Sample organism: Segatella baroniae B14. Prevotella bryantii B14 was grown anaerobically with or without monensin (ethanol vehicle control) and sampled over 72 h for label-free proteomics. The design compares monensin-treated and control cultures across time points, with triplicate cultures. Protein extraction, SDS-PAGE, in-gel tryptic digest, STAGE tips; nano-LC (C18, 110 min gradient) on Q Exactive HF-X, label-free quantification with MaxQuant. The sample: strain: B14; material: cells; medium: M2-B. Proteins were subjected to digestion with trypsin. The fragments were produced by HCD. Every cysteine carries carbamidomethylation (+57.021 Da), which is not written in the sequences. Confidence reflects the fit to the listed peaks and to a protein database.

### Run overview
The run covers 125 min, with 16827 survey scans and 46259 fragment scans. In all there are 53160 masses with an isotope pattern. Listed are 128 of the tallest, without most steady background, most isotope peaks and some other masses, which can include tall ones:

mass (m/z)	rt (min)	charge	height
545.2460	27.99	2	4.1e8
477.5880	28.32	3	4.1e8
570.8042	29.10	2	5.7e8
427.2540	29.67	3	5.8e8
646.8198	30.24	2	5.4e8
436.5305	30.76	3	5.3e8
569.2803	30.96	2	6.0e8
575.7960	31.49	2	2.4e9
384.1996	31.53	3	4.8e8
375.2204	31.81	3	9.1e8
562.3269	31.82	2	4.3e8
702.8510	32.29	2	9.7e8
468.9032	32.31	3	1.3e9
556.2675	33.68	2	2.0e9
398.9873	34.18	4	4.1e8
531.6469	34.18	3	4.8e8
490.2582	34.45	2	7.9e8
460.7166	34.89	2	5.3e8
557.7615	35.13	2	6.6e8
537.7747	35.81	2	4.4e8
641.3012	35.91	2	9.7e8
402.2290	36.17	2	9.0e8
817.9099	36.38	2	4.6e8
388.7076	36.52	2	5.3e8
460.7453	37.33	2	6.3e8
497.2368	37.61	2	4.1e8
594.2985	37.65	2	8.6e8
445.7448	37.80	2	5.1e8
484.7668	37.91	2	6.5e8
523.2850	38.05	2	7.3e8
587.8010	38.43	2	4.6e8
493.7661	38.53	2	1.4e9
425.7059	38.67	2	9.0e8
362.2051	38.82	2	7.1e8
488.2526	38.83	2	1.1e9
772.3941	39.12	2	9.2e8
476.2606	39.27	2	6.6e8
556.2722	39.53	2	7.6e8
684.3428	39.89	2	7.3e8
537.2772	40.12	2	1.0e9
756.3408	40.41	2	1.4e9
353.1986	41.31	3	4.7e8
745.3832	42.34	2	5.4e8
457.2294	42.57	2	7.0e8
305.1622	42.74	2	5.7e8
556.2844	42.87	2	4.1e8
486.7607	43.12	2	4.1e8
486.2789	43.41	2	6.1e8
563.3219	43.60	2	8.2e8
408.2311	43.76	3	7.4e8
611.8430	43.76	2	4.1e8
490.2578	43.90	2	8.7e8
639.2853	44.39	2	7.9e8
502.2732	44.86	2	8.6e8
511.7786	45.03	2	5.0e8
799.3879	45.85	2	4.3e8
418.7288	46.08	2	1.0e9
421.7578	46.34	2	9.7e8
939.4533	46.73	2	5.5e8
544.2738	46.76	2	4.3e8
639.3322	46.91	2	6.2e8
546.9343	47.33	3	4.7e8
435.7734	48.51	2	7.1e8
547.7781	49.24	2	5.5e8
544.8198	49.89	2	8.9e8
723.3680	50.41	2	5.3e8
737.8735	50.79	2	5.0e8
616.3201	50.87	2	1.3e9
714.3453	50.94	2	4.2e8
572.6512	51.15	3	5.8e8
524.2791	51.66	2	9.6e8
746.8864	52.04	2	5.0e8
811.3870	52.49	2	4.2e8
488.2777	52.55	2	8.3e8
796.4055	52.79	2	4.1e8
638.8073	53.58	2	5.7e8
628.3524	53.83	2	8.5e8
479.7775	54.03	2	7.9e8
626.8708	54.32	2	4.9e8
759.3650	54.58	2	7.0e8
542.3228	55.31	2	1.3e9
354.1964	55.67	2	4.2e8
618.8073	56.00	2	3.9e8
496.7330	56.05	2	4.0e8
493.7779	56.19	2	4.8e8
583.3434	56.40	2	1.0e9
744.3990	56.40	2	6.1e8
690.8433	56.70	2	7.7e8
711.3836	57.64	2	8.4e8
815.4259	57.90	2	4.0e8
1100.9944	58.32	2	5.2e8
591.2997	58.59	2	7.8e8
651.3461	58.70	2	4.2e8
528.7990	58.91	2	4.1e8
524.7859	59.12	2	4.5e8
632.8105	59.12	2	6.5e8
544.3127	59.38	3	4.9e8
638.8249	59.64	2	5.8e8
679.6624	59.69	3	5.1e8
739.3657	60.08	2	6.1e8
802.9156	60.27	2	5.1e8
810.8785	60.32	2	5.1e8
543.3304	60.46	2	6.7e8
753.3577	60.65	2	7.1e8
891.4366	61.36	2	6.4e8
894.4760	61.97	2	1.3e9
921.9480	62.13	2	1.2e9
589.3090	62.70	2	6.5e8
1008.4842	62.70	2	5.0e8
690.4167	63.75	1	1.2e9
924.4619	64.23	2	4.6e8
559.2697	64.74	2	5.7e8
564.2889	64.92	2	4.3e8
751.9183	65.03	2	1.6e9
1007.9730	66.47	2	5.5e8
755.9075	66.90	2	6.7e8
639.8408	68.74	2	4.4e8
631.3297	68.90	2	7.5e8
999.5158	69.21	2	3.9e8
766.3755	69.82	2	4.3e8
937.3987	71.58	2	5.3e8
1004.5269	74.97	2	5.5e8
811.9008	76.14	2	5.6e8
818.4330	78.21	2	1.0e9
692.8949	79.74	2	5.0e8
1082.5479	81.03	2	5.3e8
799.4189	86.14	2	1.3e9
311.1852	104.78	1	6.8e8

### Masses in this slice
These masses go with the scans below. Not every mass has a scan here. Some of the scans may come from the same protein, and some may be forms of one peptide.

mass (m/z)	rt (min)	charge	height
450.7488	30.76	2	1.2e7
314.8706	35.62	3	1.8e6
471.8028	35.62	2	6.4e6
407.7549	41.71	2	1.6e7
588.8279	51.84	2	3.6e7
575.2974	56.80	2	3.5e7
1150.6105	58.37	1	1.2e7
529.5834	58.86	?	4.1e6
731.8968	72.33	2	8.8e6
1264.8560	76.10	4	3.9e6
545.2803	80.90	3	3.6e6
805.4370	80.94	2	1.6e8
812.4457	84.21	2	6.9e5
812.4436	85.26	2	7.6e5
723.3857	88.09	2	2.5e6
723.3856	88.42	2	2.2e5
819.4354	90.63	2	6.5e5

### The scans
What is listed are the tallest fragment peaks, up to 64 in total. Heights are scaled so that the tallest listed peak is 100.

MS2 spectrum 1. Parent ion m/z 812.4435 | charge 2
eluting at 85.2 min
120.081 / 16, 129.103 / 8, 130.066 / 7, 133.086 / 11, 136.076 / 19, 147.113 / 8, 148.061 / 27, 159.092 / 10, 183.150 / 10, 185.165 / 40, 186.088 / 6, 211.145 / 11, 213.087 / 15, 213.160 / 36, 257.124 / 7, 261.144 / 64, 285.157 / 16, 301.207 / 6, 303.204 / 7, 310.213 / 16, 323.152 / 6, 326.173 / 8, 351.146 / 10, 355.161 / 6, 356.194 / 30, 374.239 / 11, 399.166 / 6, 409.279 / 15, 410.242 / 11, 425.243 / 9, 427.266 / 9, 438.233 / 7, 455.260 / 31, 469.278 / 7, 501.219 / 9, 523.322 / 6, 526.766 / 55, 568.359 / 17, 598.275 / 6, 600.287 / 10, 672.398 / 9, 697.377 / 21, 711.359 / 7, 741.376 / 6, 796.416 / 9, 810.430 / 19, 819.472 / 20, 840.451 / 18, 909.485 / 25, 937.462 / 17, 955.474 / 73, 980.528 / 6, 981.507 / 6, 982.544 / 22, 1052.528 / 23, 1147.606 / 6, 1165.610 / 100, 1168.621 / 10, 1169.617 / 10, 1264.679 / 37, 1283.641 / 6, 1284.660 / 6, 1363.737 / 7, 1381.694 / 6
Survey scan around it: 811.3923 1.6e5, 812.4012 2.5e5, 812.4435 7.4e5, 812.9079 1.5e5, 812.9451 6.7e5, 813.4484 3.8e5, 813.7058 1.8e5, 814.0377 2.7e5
Ions assigned: 148.061 is y1 | 261.144 is y2 | 1169.617 is y10 | 285.157 is b3 | 356.194 is b4 | 455.260 is b5 | 840.451 is b8 | 955.474 is b9 | 1052.528 is b10 | 1165.610 is b11 | 1264.679 is b12 | 1363.737 is b13 | 909.485 is y8-H2O | 438.233 is b5-NH3 | 937.462 is b9-H2O | 1147.606 is b11-H2O | 129.103 is a2 | 427.266 is a5 | 183.150 is int. PL-CO | 185.165 is int. VL-CO | 186.088 is int. GQ | 211.145 is int. PL | 213.087 is int. DP | 213.160 is int. VL | 257.124 is int. GQA | 310.213 is int. PLV | 326.173 is int. DPL | 409.279 is int. PLVV | 501.219 is int. LEE(me)D
First choice: VGQAVLEE(me)DPLVVIE
Certainty: likely
Lower-ranked matches: VGQAVLE(me)EDPLVVIE [unlikely]
Localization is not certain.
From: Methylmalonyl-CoA decarboxylase, gamma subunit (mmdC, D8DWA6, Segatella baroniae)

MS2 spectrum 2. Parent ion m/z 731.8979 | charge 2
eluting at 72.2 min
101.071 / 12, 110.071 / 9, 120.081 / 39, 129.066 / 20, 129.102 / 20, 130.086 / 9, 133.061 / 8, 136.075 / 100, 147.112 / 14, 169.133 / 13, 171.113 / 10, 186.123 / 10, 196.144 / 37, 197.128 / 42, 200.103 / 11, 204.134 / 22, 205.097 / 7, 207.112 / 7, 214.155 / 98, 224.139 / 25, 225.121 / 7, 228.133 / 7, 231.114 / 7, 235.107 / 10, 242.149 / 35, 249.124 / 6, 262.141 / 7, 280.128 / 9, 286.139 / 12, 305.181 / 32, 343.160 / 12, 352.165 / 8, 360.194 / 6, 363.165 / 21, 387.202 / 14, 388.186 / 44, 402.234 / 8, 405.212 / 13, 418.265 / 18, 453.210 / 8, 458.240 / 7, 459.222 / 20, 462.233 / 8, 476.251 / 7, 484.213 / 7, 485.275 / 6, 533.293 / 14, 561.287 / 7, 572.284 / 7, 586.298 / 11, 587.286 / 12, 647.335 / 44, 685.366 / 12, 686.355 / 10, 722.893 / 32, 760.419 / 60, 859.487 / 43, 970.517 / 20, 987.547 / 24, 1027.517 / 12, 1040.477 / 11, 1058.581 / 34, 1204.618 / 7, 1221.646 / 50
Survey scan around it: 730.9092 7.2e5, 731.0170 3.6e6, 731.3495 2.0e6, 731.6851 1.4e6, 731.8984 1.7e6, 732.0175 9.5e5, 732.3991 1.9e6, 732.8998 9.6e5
Ions assigned: 147.112 is y1 | 204.134 is y2 | 305.181 is y3 | 418.265 is y4 | 533.293 is y5 | 647.335 is y6 | 760.419 is y7 | 859.487 is y8 | 987.547 is y9 | 1058.581 is y10 | 1221.646 is y11 | 242.149 is b2 | 405.212 is b3 | 476.251 is b4 | 129.102 is y1-H2O | 130.086 is y1-NH3 | 186.123 is y2-H2O | 970.517 is y9-NH3 | 485.275 is y9-H2O++ | 1204.618 is y11-NH3 | 224.139 is b2-H2O | 225.121 is b2-NH3 | 387.202 is b3-H2O | 388.186 is b3-NH3 | 458.240 is b4-H2O | 459.222 is b4-NH3 | 586.298 is b5-H2O | 587.286 is b5-NH3 | 685.366 is b6-H2O | 686.355 is b6-NH3 | 1027.517 is b9-H2O | 101.071 is a1 | 214.155 is a2 | 722.893 is prec-H2O++ | 200.103 is int. AQ | 207.112 is int. YA-CO | 228.133 is int. QV | 235.107 is int. YA | 343.160 is int. IND | 363.165 is int. YAQ | 462.233 is int. YAQV | 136.075 is immonium Y
First choice: QIYAQVINDLTGK
Certainty: confident
From: Large ribosomal subunit protein uL18 (rplR, D8E045, Segatella baroniae)

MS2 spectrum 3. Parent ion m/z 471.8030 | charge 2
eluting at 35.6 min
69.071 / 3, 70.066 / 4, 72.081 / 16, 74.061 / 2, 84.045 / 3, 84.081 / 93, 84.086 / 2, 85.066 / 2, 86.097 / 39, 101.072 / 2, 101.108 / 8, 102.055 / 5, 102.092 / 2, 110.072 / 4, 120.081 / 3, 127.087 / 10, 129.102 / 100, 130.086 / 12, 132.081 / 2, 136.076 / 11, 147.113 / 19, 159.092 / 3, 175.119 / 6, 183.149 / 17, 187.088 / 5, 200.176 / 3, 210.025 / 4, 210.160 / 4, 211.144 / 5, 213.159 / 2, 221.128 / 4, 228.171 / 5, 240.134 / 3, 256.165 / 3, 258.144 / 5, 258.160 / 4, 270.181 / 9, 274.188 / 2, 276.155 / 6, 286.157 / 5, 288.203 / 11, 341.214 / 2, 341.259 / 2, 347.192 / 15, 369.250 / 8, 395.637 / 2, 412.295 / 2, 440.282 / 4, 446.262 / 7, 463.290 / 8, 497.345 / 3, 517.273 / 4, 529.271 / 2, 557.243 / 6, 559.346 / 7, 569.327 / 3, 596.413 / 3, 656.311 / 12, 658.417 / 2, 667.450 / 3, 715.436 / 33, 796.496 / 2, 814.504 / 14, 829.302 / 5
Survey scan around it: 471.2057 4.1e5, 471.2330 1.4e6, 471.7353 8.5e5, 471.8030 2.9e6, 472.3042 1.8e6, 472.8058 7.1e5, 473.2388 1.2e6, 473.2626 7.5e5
Ions assigned: 147.113 is y1 | 276.155 is y2 | 347.192 is y3 | 446.262 is y4 | 559.346 is y5 | 658.417 is y6 | 715.436 is y7 | 814.504 is y8 | 228.171 is b2 | 497.345 is b5 | 596.413 is b6 | 667.450 is b7 | 796.496 is b8 | 129.102 is y1-H2O | 130.086 is y1-NH3 | 258.144 is y2-H2O | 210.160 is b2-H2O | 211.144 is b2-NH3 | 101.108 is a1 | 200.176 is a2 | 463.290 is prec-NH3++ | 256.165 is int. VGV | 270.181 is int. GVL | 369.250 is int. VGVL | 72.081 is immonium V | 84.045 is immonium E-H2O | 84.081 is immonium K-NH3 | 86.097 is immonium L/I | 102.055 is immonium E
First choice: KVGVLVAEK
Certainty: confident
From: Large ribosomal subunit protein uL18 (rplR, D8E045, Segatella baroniae)

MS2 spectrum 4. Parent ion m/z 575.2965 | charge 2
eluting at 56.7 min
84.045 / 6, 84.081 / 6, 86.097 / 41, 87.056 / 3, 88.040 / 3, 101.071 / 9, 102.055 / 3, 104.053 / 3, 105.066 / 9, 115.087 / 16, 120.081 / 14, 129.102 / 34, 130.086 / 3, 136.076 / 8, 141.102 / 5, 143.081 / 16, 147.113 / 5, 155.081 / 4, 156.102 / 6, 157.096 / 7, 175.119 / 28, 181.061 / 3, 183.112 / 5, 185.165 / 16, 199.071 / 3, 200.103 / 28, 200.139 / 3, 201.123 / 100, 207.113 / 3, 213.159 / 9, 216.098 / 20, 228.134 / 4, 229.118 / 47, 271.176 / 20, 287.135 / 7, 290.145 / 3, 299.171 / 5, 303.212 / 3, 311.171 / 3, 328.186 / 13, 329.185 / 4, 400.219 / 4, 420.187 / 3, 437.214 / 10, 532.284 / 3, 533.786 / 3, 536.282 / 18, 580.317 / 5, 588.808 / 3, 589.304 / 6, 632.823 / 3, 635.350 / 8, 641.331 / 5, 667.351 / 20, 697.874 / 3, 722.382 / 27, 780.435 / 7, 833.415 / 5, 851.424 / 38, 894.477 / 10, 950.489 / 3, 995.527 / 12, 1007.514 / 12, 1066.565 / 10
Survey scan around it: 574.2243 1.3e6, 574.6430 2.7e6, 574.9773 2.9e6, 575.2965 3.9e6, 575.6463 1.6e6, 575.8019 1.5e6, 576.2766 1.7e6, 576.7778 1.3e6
Ions assigned: 175.119 is y1 | 290.145 is y2 | 437.214 is y3 | 536.282 is y4 | 635.350 is y5 | 722.382 is y6 | 851.424 is y7 | 950.489 is y8 | 1007.514 is y9 | 143.081 is b2 | 200.103 is b3 | 299.171 is b4 | 420.187 is y3-NH3 | 833.415 is y7-H2O | 115.087 is a2 | 271.176 is a4 | 228.134 is int. AGV | 84.045 is immonium E-H2O | 88.040 is immonium D | 102.055 is immonium E | 120.081 is immonium F
First choice: AAGVESVVFDR
Certainty: confident
From: Large ribosomal subunit protein uL18 (rplR, D8E045, Segatella baroniae)

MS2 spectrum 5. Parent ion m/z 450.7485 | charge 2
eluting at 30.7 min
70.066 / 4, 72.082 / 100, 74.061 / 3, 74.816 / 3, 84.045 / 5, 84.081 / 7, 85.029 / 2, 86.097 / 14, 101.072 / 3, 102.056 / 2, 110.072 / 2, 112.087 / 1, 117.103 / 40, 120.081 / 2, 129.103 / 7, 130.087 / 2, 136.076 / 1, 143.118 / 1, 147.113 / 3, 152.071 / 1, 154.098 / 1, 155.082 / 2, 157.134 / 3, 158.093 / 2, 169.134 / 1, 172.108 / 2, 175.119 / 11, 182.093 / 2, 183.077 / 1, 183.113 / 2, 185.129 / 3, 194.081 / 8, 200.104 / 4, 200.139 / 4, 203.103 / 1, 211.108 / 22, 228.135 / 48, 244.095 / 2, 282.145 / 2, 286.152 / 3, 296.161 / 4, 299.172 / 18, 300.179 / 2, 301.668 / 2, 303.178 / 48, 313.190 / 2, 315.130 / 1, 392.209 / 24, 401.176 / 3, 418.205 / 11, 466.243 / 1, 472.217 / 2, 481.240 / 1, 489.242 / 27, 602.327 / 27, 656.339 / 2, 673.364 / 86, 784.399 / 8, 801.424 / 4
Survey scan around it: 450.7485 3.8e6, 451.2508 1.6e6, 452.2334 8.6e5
Ions assigned: 175.119 is y1 | 303.178 is y3 | 418.205 is y4 | 489.242 is y5 | 602.327 is y6 | 301.668 is y6++ | 673.364 is y7 | 801.424 is y8 | 228.135 is b2 | 299.172 is b3 | 158.093 is y1-NH3 | 286.152 is y3-NH3 | 401.176 is y4-NH3 | 472.217 is y5-NH3 | 656.339 is y7-NH3 | 784.399 is y8-NH3 | 392.209 is y8-H2O++ | 211.108 is b2-NH3 | 282.145 is b3-NH3 | 200.139 is a2 | 157.134 is int. AL-CO | 172.108 is int. QA-CO | 185.129 is int. AL | 200.104 is int. QA | 244.095 is int. ADG | 313.190 is int. QAL | 315.130 is int. ADGA | 72.082 is immonium V | 84.045 is immonium Q-NH3 | 86.097 is immonium L/I | 101.072 is immonium Q | 112.087 is immonium R-NH3
First choice: VQALADGAR
Certainty: confident
From: Large ribosomal subunit protein uL18 (rplR, D8E045, Segatella baroniae)

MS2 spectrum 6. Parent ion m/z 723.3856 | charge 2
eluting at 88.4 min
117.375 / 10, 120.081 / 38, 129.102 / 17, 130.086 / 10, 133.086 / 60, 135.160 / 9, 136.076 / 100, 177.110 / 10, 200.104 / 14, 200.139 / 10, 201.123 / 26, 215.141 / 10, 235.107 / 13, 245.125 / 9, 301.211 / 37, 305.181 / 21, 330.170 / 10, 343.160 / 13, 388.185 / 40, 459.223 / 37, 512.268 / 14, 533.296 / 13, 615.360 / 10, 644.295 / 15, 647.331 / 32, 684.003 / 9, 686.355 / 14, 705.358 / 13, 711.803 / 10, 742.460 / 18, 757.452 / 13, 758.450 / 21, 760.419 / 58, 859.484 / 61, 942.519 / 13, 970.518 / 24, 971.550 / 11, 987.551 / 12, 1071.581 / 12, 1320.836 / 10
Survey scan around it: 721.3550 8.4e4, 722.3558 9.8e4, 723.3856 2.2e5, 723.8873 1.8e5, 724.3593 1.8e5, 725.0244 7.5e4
Compared with scan 2, the neutral mass is about 17.02 Da lighter. The peaks in common include that scan's y3, y5, y6, y7, y8 and y9. Shifted by that mass: that scan's b3 to 388.185, b4 to 459.223.
Ions assigned: 305.181 is y3 | 533.296 is y5 | 647.331 is y6 | 760.419 is y7 | 859.484 is y8 | 987.551 is y9 | 388.185 is b3 | 459.223 is b4 | 686.355 is b6 | 129.102 is y1-H2O | 130.086 is y1-NH3 | 970.518 is y9-NH3 | 200.104 is int. AQ | 235.107 is int. YA | 343.160 is int. IND | 136.076 is immonium Y
First choice: (pyro)-QIYAQVINDLTGK
Certainty: confident
From: Large ribosomal subunit protein uL18 (rplR, D8E045, Segatella baroniae)

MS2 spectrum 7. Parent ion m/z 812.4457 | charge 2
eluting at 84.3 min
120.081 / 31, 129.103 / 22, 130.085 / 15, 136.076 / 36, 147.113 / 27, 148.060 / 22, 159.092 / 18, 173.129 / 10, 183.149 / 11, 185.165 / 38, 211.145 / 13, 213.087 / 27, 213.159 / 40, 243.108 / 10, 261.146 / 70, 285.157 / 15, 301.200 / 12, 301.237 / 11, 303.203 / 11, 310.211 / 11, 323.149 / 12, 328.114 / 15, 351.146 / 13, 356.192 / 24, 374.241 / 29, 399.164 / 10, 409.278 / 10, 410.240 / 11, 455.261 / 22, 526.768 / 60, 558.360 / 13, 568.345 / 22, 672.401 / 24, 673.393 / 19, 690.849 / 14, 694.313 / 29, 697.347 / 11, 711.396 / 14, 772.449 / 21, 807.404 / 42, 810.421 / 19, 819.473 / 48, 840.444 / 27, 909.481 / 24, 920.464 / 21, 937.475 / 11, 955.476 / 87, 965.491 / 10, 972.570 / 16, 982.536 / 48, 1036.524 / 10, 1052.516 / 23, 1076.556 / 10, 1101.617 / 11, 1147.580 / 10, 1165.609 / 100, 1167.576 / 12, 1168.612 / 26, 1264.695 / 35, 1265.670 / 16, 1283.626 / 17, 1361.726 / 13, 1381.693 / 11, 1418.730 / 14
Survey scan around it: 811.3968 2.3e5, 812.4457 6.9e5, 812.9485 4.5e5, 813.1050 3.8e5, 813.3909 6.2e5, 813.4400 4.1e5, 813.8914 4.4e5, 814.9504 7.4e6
Ions assigned: 148.060 is y1 | 261.146 is y2 | 285.157 is b3 | 356.192 is b4 | 455.261 is b5 | 568.345 is b6 | 711.396 is b7 | 840.444 is b8 | 955.476 is b9 | 1052.516 is b10 | 1165.609 is b11 | 1264.695 is b12 | 937.475 is b9-H2O | 1147.580 is b11-H2O | 129.103 is a2 | 310.211 is int. PLV | 409.278 is int. PLVV
First choice: VGQAVLE(me)EDPLVVIE
Certainty: likely
Lower-ranked matches: VGQAVLEE(me)DPLVVIE [unlikely]
Localization is not certain.
From: Methylmalonyl-CoA decarboxylase, gamma subunit (mmdC, D8DWA6, Segatella baroniae)

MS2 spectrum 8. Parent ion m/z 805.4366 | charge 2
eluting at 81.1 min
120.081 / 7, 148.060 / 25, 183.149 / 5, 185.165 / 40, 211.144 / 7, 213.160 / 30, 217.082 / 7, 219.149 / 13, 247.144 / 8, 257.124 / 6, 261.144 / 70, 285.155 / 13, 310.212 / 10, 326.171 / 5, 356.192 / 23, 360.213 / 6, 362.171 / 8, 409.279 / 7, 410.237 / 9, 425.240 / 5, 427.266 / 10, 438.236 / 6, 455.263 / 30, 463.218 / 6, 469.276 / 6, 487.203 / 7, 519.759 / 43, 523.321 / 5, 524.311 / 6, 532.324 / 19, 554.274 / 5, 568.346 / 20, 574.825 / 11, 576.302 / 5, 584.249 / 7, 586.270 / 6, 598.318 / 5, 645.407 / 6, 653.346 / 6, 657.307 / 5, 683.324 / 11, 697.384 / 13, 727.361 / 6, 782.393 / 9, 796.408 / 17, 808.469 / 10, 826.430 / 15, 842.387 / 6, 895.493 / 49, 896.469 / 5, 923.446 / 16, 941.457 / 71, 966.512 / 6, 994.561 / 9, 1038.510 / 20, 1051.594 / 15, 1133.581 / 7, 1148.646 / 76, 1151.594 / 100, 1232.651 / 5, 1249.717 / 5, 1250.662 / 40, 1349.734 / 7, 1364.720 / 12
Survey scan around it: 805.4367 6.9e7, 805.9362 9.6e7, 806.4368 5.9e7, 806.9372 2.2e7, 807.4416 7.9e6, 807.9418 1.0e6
Ions assigned: 148.060 is y1 | 261.144 is y2 | 360.213 is y3 | 285.155 is b3 | 356.192 is b4 | 455.263 is b5 | 568.346 is b6 | 697.384 is b7 | 826.430 is b8 | 941.457 is b9 | 1038.510 is b10 | 1151.594 is b11 | 1250.662 is b12 | 1349.734 is b13 | 438.236 is b5-NH3 | 923.446 is b9-H2O | 1133.581 is b11-H2O | 1232.651 is b12-H2O | 427.266 is a5 | 183.149 is int. PL-CO | 185.165 is int. VL-CO | 211.144 is int. PL | 213.160 is int. VL | 257.124 is int. GQA | 310.212 is int. PLV | 326.171 is int. DPL | 409.279 is int. PLVV | 425.240 is int. DPLV | 487.203 is int. LEED
First choice: VGQAVLEEDPLVVIE
Certainty: confident
From: Methylmalonyl-CoA decarboxylase, gamma subunit (mmdC, D8DWA6, Segatella baroniae)
Looks chimeric with: VFDTPGVSYIPFIR (2+, m/z 805.93): 247.144 is b2 | 362.171 is b3 | 463.218 is b4 | 532.324 is y4 | 645.407 is y5 | 808.469 is y6 | 1051.594 is y9 | 1148.646 is y10 | 1364.720 is y12

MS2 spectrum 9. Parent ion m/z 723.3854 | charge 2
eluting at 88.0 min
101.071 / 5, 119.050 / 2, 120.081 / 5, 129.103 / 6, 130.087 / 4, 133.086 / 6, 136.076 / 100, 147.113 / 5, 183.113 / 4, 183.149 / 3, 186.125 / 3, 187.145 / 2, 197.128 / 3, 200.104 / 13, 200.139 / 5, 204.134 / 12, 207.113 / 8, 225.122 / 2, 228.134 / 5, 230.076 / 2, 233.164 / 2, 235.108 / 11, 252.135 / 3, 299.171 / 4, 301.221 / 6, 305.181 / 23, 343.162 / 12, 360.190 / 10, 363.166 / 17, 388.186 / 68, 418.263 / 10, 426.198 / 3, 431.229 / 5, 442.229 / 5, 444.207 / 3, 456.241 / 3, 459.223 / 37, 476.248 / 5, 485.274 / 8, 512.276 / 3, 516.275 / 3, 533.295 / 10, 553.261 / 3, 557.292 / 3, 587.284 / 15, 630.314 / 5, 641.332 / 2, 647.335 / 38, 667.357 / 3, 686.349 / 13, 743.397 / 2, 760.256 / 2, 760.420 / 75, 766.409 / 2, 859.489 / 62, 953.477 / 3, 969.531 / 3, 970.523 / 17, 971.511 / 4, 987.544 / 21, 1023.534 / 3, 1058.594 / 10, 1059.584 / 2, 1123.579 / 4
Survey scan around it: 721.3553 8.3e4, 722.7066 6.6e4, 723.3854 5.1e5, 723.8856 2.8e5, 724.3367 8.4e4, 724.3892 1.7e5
The same precursor as scan 6 and at about the same time. The peaks in common include that scan's b4, b6, y3, y5, y6, y7, y8 and y9.
Ions assigned: 147.113 is y1 | 204.134 is y2 | 305.181 is y3 | 418.263 is y4 | 533.295 is y5 | 647.335 is y6 | 760.420 is y7 | 859.489 is y8 | 987.544 is y9 | 1058.594 is y10 | 225.122 is b2 | 388.186 is b3 | 459.223 is b4 | 587.284 is b5 | 686.349 is b6 | 129.103 is y1-H2O | 130.087 is y1-NH3 | 186.125 is y2-H2O | 630.314 is y6-NH3 | 743.397 is y7-NH3 | 969.531 is y9-H2O | 970.523 is y9-NH3 | 485.274 is y9-H2O++ | 207.113 is b2-H2O | 1123.579 is b10-H2O | 197.128 is a2 | 360.190 is a3 | 431.229 is a4 | 200.104 is int. AQ | 200.139 is int. QV-CO | 228.134 is int. QV | 230.076 is int. ND | 235.108 is int. YA | 299.171 is int. AQV | 343.162 is int. IND | 363.166 is int. YAQ | 442.229 is int. VIND | 444.207 is int. NDLT | 476.248 is int. IYAQ | 101.071 is immonium Q | 136.076 is immonium Y
First choice: (pyro)-QIYAQVINDLTGK
Certainty: confident
From: Large ribosomal subunit protein uL18 (rplR, D8E045, Segatella baroniae)

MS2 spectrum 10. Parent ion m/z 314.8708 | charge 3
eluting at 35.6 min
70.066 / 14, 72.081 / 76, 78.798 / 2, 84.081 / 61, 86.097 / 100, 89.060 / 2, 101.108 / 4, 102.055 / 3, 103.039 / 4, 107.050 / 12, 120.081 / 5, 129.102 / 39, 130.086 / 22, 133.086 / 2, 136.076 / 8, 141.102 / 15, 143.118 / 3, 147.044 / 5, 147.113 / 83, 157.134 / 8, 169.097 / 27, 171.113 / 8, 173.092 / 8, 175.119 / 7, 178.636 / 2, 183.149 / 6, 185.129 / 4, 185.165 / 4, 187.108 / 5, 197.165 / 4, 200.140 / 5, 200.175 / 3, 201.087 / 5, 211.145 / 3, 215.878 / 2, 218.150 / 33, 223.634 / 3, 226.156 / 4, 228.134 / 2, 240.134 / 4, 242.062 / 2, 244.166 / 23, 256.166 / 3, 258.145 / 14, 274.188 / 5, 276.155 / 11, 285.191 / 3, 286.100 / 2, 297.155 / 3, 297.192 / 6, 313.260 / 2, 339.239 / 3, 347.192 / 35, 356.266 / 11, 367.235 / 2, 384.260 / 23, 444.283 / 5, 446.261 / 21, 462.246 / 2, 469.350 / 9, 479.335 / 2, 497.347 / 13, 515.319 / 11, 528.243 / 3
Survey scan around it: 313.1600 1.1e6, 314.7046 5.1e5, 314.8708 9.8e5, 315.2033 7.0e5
The same neutral mass as scan 3, in a different charge state and at about the same time. Recurring here: scan 3's b5, y1, y2, y3 and y4.
Ions assigned: 147.113 is y1 | 276.155 is y2 | 347.192 is y3 | 446.261 is y4 | 223.634 is y4++ | 285.191 is b3 | 384.260 is b4 | 497.347 is b5 | 129.102 is y1-H2O | 130.086 is y1-NH3 | 258.145 is y2-H2O | 211.145 is b2-NH3 | 367.235 is b4-NH3 | 479.335 is b5-H2O | 101.108 is a1 | 200.175 is a2 | 356.266 is a4 | 469.350 is a5 | 143.118 is int. VA-CO | 171.113 is int. VA | 173.092 is int. AE-CO | 201.087 is int. AE | 256.166 is int. VGV | 72.081 is immonium V | 84.081 is immonium K-NH3 | 86.097 is immonium L/I | 102.055 is immonium E
First choice: KVGVLVAEK
Certainty: confident
From: Large ribosomal subunit protein uL18 (rplR, D8E045, Segatella baroniae)

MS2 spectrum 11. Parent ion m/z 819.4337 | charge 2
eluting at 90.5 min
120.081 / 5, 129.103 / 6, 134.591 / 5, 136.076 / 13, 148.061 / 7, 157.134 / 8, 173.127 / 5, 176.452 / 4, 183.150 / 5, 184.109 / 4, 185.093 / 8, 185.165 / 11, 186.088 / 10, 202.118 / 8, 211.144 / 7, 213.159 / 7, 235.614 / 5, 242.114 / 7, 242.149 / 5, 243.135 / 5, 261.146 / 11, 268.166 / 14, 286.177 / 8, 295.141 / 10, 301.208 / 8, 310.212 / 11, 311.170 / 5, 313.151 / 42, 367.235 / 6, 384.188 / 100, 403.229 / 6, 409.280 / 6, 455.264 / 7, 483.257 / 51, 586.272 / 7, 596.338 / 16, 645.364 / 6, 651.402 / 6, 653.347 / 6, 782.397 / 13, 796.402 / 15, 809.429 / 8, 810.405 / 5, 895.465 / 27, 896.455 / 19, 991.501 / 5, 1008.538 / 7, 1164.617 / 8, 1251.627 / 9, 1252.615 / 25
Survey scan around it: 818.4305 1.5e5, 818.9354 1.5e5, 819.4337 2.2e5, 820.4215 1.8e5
Against scan 8, this peptide measures about 27.99 Da heavier. Shared peaks include scan 8's y1 and y2. Moved by the same mass: scan 8's b3 to 313.151, b4 to 384.188, b5 to 483.257, b6 to 596.338.
Ions assigned: 148.061 is y1 | 261.146 is y2 | 185.093 is b2 | 313.151 is b3 | 384.188 is b4 | 483.257 is b5 | 596.338 is b6 | 243.135 is y2-H2O | 651.402 is y6-H2O | 295.141 is b3-H2O | 455.264 is a5 | 183.150 is int. PL-CO | 185.165 is int. VL-CO | 186.088 is int. GQ | 211.144 is int. PL | 213.159 is int. VL | 310.212 is int. PLV | 409.280 is int. PLVV
First choice: (fo)-VGQAVLEEDPLVVIE
Certainty: probable
From: Methylmalonyl-CoA decarboxylase, gamma subunit (mmdC, D8DWA6, Segatella baroniae)

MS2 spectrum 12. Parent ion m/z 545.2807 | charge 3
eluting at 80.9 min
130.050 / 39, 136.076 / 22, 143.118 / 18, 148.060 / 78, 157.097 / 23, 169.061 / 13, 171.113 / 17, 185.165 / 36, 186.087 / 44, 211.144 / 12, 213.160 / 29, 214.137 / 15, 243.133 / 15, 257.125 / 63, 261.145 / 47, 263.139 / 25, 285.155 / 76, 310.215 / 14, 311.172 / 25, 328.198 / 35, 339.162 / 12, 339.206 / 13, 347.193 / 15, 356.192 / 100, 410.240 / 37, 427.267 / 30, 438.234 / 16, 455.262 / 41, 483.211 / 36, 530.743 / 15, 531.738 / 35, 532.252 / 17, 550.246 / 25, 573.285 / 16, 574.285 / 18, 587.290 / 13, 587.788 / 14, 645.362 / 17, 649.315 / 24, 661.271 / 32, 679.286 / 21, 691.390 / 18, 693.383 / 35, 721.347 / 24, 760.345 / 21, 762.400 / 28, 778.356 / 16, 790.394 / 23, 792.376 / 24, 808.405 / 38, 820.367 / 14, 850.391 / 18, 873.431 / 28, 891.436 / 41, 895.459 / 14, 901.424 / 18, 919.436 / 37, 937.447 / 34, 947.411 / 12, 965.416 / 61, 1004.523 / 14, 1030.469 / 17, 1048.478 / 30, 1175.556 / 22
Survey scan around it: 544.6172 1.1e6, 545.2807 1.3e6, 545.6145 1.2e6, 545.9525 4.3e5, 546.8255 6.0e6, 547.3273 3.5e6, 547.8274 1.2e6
Relative to scan 8, the neutral mass is about 23.96 Da heavier. Recurring here: that scan's b3, b4, b5, y1 and y2. Shifted by that mass: scan 8's b7 to 721.347, b8 to 850.391, b9 to 965.416, b11 to 1175.556.
Ions assigned: 148.060 is y1 | 261.145 is y2 | 157.097 is b2 | 285.155 is b3 | 356.192 is b4 | 455.262 is b5 | 721.347 is b7 | 850.391 is b8 | 965.416 is b9 | 1175.556 is b11 | 130.050 is y1-H2O | 243.133 is y2-H2O | 1048.478 is y9-H2O | 339.162 is b4-NH3 | 438.234 is b5-NH3 | 947.411 is b9-H2O | 328.198 is a4 | 427.267 is a5 | 257.125 is int. GQA | 310.215 is int. PLV
First choice: VGQAVLEEDPLVVIE, carrying an aluminium ion in place of three protons (+23.958 Da) at an undetermined site
Certainty: probable
From: Methylmalonyl-CoA decarboxylase, gamma subunit (mmdC, D8DWA6, Segatella baroniae)

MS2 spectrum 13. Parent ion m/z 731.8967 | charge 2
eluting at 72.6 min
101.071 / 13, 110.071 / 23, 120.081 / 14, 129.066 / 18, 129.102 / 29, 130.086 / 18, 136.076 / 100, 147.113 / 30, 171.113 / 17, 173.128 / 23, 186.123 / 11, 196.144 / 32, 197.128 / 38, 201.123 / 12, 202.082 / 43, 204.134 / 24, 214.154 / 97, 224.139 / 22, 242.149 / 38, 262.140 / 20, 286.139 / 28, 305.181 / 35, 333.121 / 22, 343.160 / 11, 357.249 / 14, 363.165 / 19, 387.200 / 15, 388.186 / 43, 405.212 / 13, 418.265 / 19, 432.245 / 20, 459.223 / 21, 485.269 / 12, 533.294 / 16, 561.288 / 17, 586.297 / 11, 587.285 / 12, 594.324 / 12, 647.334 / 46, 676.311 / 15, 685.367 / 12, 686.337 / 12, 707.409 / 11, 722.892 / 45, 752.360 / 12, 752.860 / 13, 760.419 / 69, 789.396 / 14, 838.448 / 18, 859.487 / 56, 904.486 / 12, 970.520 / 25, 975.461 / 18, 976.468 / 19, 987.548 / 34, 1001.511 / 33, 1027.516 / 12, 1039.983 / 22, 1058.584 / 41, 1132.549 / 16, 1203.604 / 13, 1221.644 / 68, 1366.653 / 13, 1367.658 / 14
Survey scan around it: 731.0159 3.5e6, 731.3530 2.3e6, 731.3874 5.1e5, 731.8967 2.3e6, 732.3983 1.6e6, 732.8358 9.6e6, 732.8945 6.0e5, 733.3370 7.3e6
Same precursor as scan 2 and at about the same time. Shared peaks include that scan's y4, y5, y6, y7, y8, y9, y10 and y11.
Ions assigned: 147.113 is y1 | 204.134 is y2 | 305.181 is y3 | 418.265 is y4 | 533.294 is y5 | 647.334 is y6 | 760.419 is y7 | 859.487 is y8 | 987.548 is y9 | 1058.584 is y10 | 1221.644 is y11 | 242.149 is b2 | 405.212 is b3 | 129.102 is y1-H2O | 130.086 is y1-NH3 | 186.123 is y2-H2O | 970.520 is y9-NH3 | 485.269 is y9-H2O++ | 224.139 is b2-H2O | 387.200 is b3-H2O | 388.186 is b3-NH3 | 459.223 is b4-NH3 | 586.297 is b5-H2O | 587.285 is b5-NH3 | 685.367 is b6-H2O | 1027.516 is b9-H2O | 101.071 is a1 | 214.154 is a2 | 722.892 is prec-H2O++ | 343.160 is int. IND | 363.165 is int. YAQ | 136.076 is immonium Y
First choice: QIYAQVINDLTGK
Certainty: confident
From: Large ribosomal subunit protein uL18 (rplR, D8E045, Segatella baroniae)
Looks chimeric with: SNMMYMINGYIK (2+, m/z 732.83): 202.082 is b2 | 333.121 is b3 | 594.324 is y5 | 707.409 is y6 | 838.448 is y7 | 1001.511 is y8 | 1132.549 is y9

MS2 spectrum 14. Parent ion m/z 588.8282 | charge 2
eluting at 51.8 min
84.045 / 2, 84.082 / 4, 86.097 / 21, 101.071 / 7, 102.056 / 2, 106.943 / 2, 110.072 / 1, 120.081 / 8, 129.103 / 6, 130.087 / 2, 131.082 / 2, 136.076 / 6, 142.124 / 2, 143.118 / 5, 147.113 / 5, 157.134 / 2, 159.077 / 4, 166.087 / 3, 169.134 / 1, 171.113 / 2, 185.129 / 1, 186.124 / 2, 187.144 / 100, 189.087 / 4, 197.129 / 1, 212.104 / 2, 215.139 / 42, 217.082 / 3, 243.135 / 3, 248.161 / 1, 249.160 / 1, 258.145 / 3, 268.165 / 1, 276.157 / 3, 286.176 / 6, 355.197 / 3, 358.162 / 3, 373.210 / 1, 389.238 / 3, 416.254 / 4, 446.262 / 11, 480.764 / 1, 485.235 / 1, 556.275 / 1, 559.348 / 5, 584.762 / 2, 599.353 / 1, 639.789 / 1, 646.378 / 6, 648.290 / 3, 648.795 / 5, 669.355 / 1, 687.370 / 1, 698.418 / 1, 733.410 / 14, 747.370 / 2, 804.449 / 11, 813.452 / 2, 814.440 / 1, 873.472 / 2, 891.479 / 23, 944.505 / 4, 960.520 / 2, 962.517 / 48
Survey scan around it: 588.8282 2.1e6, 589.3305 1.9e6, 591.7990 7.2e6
Ions assigned: 147.113 is y1 | 276.157 is y2 | 389.238 is y3 | 446.262 is y4 | 559.348 is y5 | 646.378 is y6 | 733.410 is y7 | 804.449 is y8 | 891.479 is y9 | 962.517 is y10 | 215.139 is b2 | 286.176 is b3 | 373.210 is b4 | 129.103 is y1-H2O | 130.087 is y1-NH3 | 258.145 is y2-H2O | 873.472 is y9-H2O | 944.505 is y10-H2O | 197.129 is b2-H2O | 268.165 is b3-H2O | 355.197 is b4-H2O | 187.144 is a2 | 131.082 is int. AS-CO | 143.118 is int. LG-CO | 157.134 is int. LA-CO | 159.077 is int. AS | 171.113 is int. LG | 185.129 is int. LA | 243.135 is int. LE | 84.045 is immonium E-H2O | 84.082 is immonium K-NH3 | 86.097 is immonium L/I | 102.056 is immonium E
First choice: TLASASSLGLEK
Certainty: confident
From: Large ribosomal subunit protein uL18 (rplR, D8E045, Segatella baroniae)
Looks chimeric with: SEFDVTHLTK (2+, m/z 588.80): 217.082 is b2 | 248.161 is y2 | 599.353 is y5 | 698.418 is y6 | 813.452 is y7 | 960.520 is y8

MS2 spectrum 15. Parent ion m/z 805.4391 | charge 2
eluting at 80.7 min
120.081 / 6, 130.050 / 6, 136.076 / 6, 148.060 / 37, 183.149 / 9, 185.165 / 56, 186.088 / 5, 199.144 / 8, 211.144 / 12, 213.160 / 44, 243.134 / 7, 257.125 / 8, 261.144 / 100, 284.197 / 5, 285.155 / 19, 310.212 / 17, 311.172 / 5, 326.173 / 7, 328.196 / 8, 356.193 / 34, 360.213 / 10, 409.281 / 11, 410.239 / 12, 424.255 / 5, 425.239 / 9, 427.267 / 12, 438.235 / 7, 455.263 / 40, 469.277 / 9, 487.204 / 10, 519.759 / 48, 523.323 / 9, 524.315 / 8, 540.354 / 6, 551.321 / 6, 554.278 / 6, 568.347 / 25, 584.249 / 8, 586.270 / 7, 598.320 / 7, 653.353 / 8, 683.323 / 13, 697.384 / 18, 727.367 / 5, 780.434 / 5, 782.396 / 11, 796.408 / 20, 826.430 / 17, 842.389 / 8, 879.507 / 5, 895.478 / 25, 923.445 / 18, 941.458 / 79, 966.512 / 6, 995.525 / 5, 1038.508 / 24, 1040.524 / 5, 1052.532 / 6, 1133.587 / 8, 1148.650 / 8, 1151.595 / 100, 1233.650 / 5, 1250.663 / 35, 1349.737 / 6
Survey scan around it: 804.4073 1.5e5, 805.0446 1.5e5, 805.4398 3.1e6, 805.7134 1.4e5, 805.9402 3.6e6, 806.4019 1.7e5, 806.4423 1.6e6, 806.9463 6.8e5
Same precursor as scan 8 and at about the same time. The peaks in common include that scan's b9, b10, b11, b12, b13, y1, y2 and y3.
Ions assigned: 148.060 is y1 | 261.144 is y2 | 360.213 is y3 | 285.155 is b3 | 356.193 is b4 | 455.263 is b5 | 568.347 is b6 | 697.384 is b7 | 826.430 is b8 | 941.458 is b9 | 1038.508 is b10 | 1151.595 is b11 | 1250.663 is b12 | 1349.737 is b13 | 130.050 is y1-H2O | 243.134 is y2-H2O | 895.478 is y8-H2O | 438.235 is b5-NH3 | 551.321 is b6-NH3 | 923.445 is b9-H2O | 1133.587 is b11-H2O | 328.196 is a4 | 427.267 is a5 | 540.354 is a6 | 183.149 is int. PL-CO | 185.165 is int. VL-CO | 186.088 is int. GQ | 199.144 is int. VV | 211.144 is int. PL | 213.160 is int. VL | 257.125 is int. GQA | 284.197 is int. AVL | 310.212 is int. PLV | 326.173 is int. DPL | 409.281 is int. PLVV | 425.239 is int. DPLV | 487.204 is int. LEED
First choice: VGQAVLEEDPLVVIE
Certainty: confident
From: Methylmalonyl-CoA decarboxylase, gamma subunit (mmdC, D8DWA6, Segatella baroniae)

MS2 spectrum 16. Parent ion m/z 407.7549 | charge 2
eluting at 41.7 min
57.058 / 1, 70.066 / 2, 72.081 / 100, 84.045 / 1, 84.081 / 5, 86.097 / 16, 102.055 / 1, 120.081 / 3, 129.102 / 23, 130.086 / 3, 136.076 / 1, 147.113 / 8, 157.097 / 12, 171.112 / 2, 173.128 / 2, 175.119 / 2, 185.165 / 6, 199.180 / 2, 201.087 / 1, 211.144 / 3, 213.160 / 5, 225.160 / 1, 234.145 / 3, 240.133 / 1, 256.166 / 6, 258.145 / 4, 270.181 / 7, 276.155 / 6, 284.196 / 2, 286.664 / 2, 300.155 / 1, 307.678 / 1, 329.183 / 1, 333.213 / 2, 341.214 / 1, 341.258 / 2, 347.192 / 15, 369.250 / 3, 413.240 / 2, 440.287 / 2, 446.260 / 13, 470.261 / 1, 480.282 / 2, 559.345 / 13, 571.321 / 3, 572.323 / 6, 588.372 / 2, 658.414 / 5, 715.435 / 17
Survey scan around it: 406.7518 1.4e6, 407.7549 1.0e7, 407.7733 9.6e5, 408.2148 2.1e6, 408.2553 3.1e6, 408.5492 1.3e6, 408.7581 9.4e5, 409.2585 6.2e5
Relative to scan 10, the neutral mass is about 128.10 Da lighter. The peaks in common include that scan's y1, y2, y3 and y4. Moved by the same mass: that scan's b3 to 157.097 (b2 here), b4 to 256.166 (b3 here), b5 to 369.250 (b4 here).
Ions assigned: 147.113 is y1 | 276.155 is y2 | 347.192 is y3 | 446.260 is y4 | 559.345 is y5 | 658.414 is y6 | 715.435 is y7 | 157.097 is b2 | 256.166 is b3 | 369.250 is b4 | 130.086 is y1-NH3 | 258.145 is y2-H2O | 329.183 is y3-H2O | 129.102 is a2 | 171.112 is int. VA | 185.165 is int. VL-CO | 201.087 is int. AE | 213.160 is int. VL | 270.181 is int. GVL | 284.196 is int. LVA | 300.155 is int. VAE | 413.240 is int. LVAE | 72.081 is immonium V | 84.045 is immonium E-H2O | 84.081 is immonium K-NH3 | 86.097 is immonium L/I | 102.055 is immonium E
First choice: VGVLVAEK
Certainty: confident
From: Large ribosomal subunit protein uL18 (rplR, D8E045, Segatella baroniae)

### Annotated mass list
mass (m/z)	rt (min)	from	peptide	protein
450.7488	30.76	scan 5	VQALADGAR	rplR
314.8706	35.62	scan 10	KVGVLVAEK	rplR
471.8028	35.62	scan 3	KVGVLVAEK	rplR
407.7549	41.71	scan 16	VGVLVAEK	rplR
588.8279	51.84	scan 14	TLASASSLGLEK	rplR
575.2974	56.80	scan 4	AAGVESVVFDR	rplR
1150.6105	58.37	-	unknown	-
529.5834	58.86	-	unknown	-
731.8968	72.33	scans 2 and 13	QIYAQVINDLTGK	rplR
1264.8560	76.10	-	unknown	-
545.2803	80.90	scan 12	VGQAVLEEDPLVVIE with an aluminium ion in place of three protons (+23.958 Da); the site is not settled	mmdC
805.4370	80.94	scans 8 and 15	VGQAVLEEDPLVVIE	mmdC
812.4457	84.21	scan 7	VGQAVLE(me)EDPLVVIE (site uncertain)	mmdC
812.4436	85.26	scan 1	VGQAVLEE(me)DPLVVIE (site uncertain)	mmdC
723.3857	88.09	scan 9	(pyro)-QIYAQVINDLTGK	rplR
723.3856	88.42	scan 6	(pyro)-QIYAQVINDLTGK	rplR
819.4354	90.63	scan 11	(fo)-VGQAVLEEDPLVVIE	mmdC

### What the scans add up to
- Scans 2, 3, 4, 5, 6, 9, 10, 13, 14 and 16: 6 peptides of Large ribosomal subunit protein uL18 (rplR, D8E045, Segatella baroniae). These scans cover residues 37-61, 70-78, 81-91 and 100-108 of its 114 residues.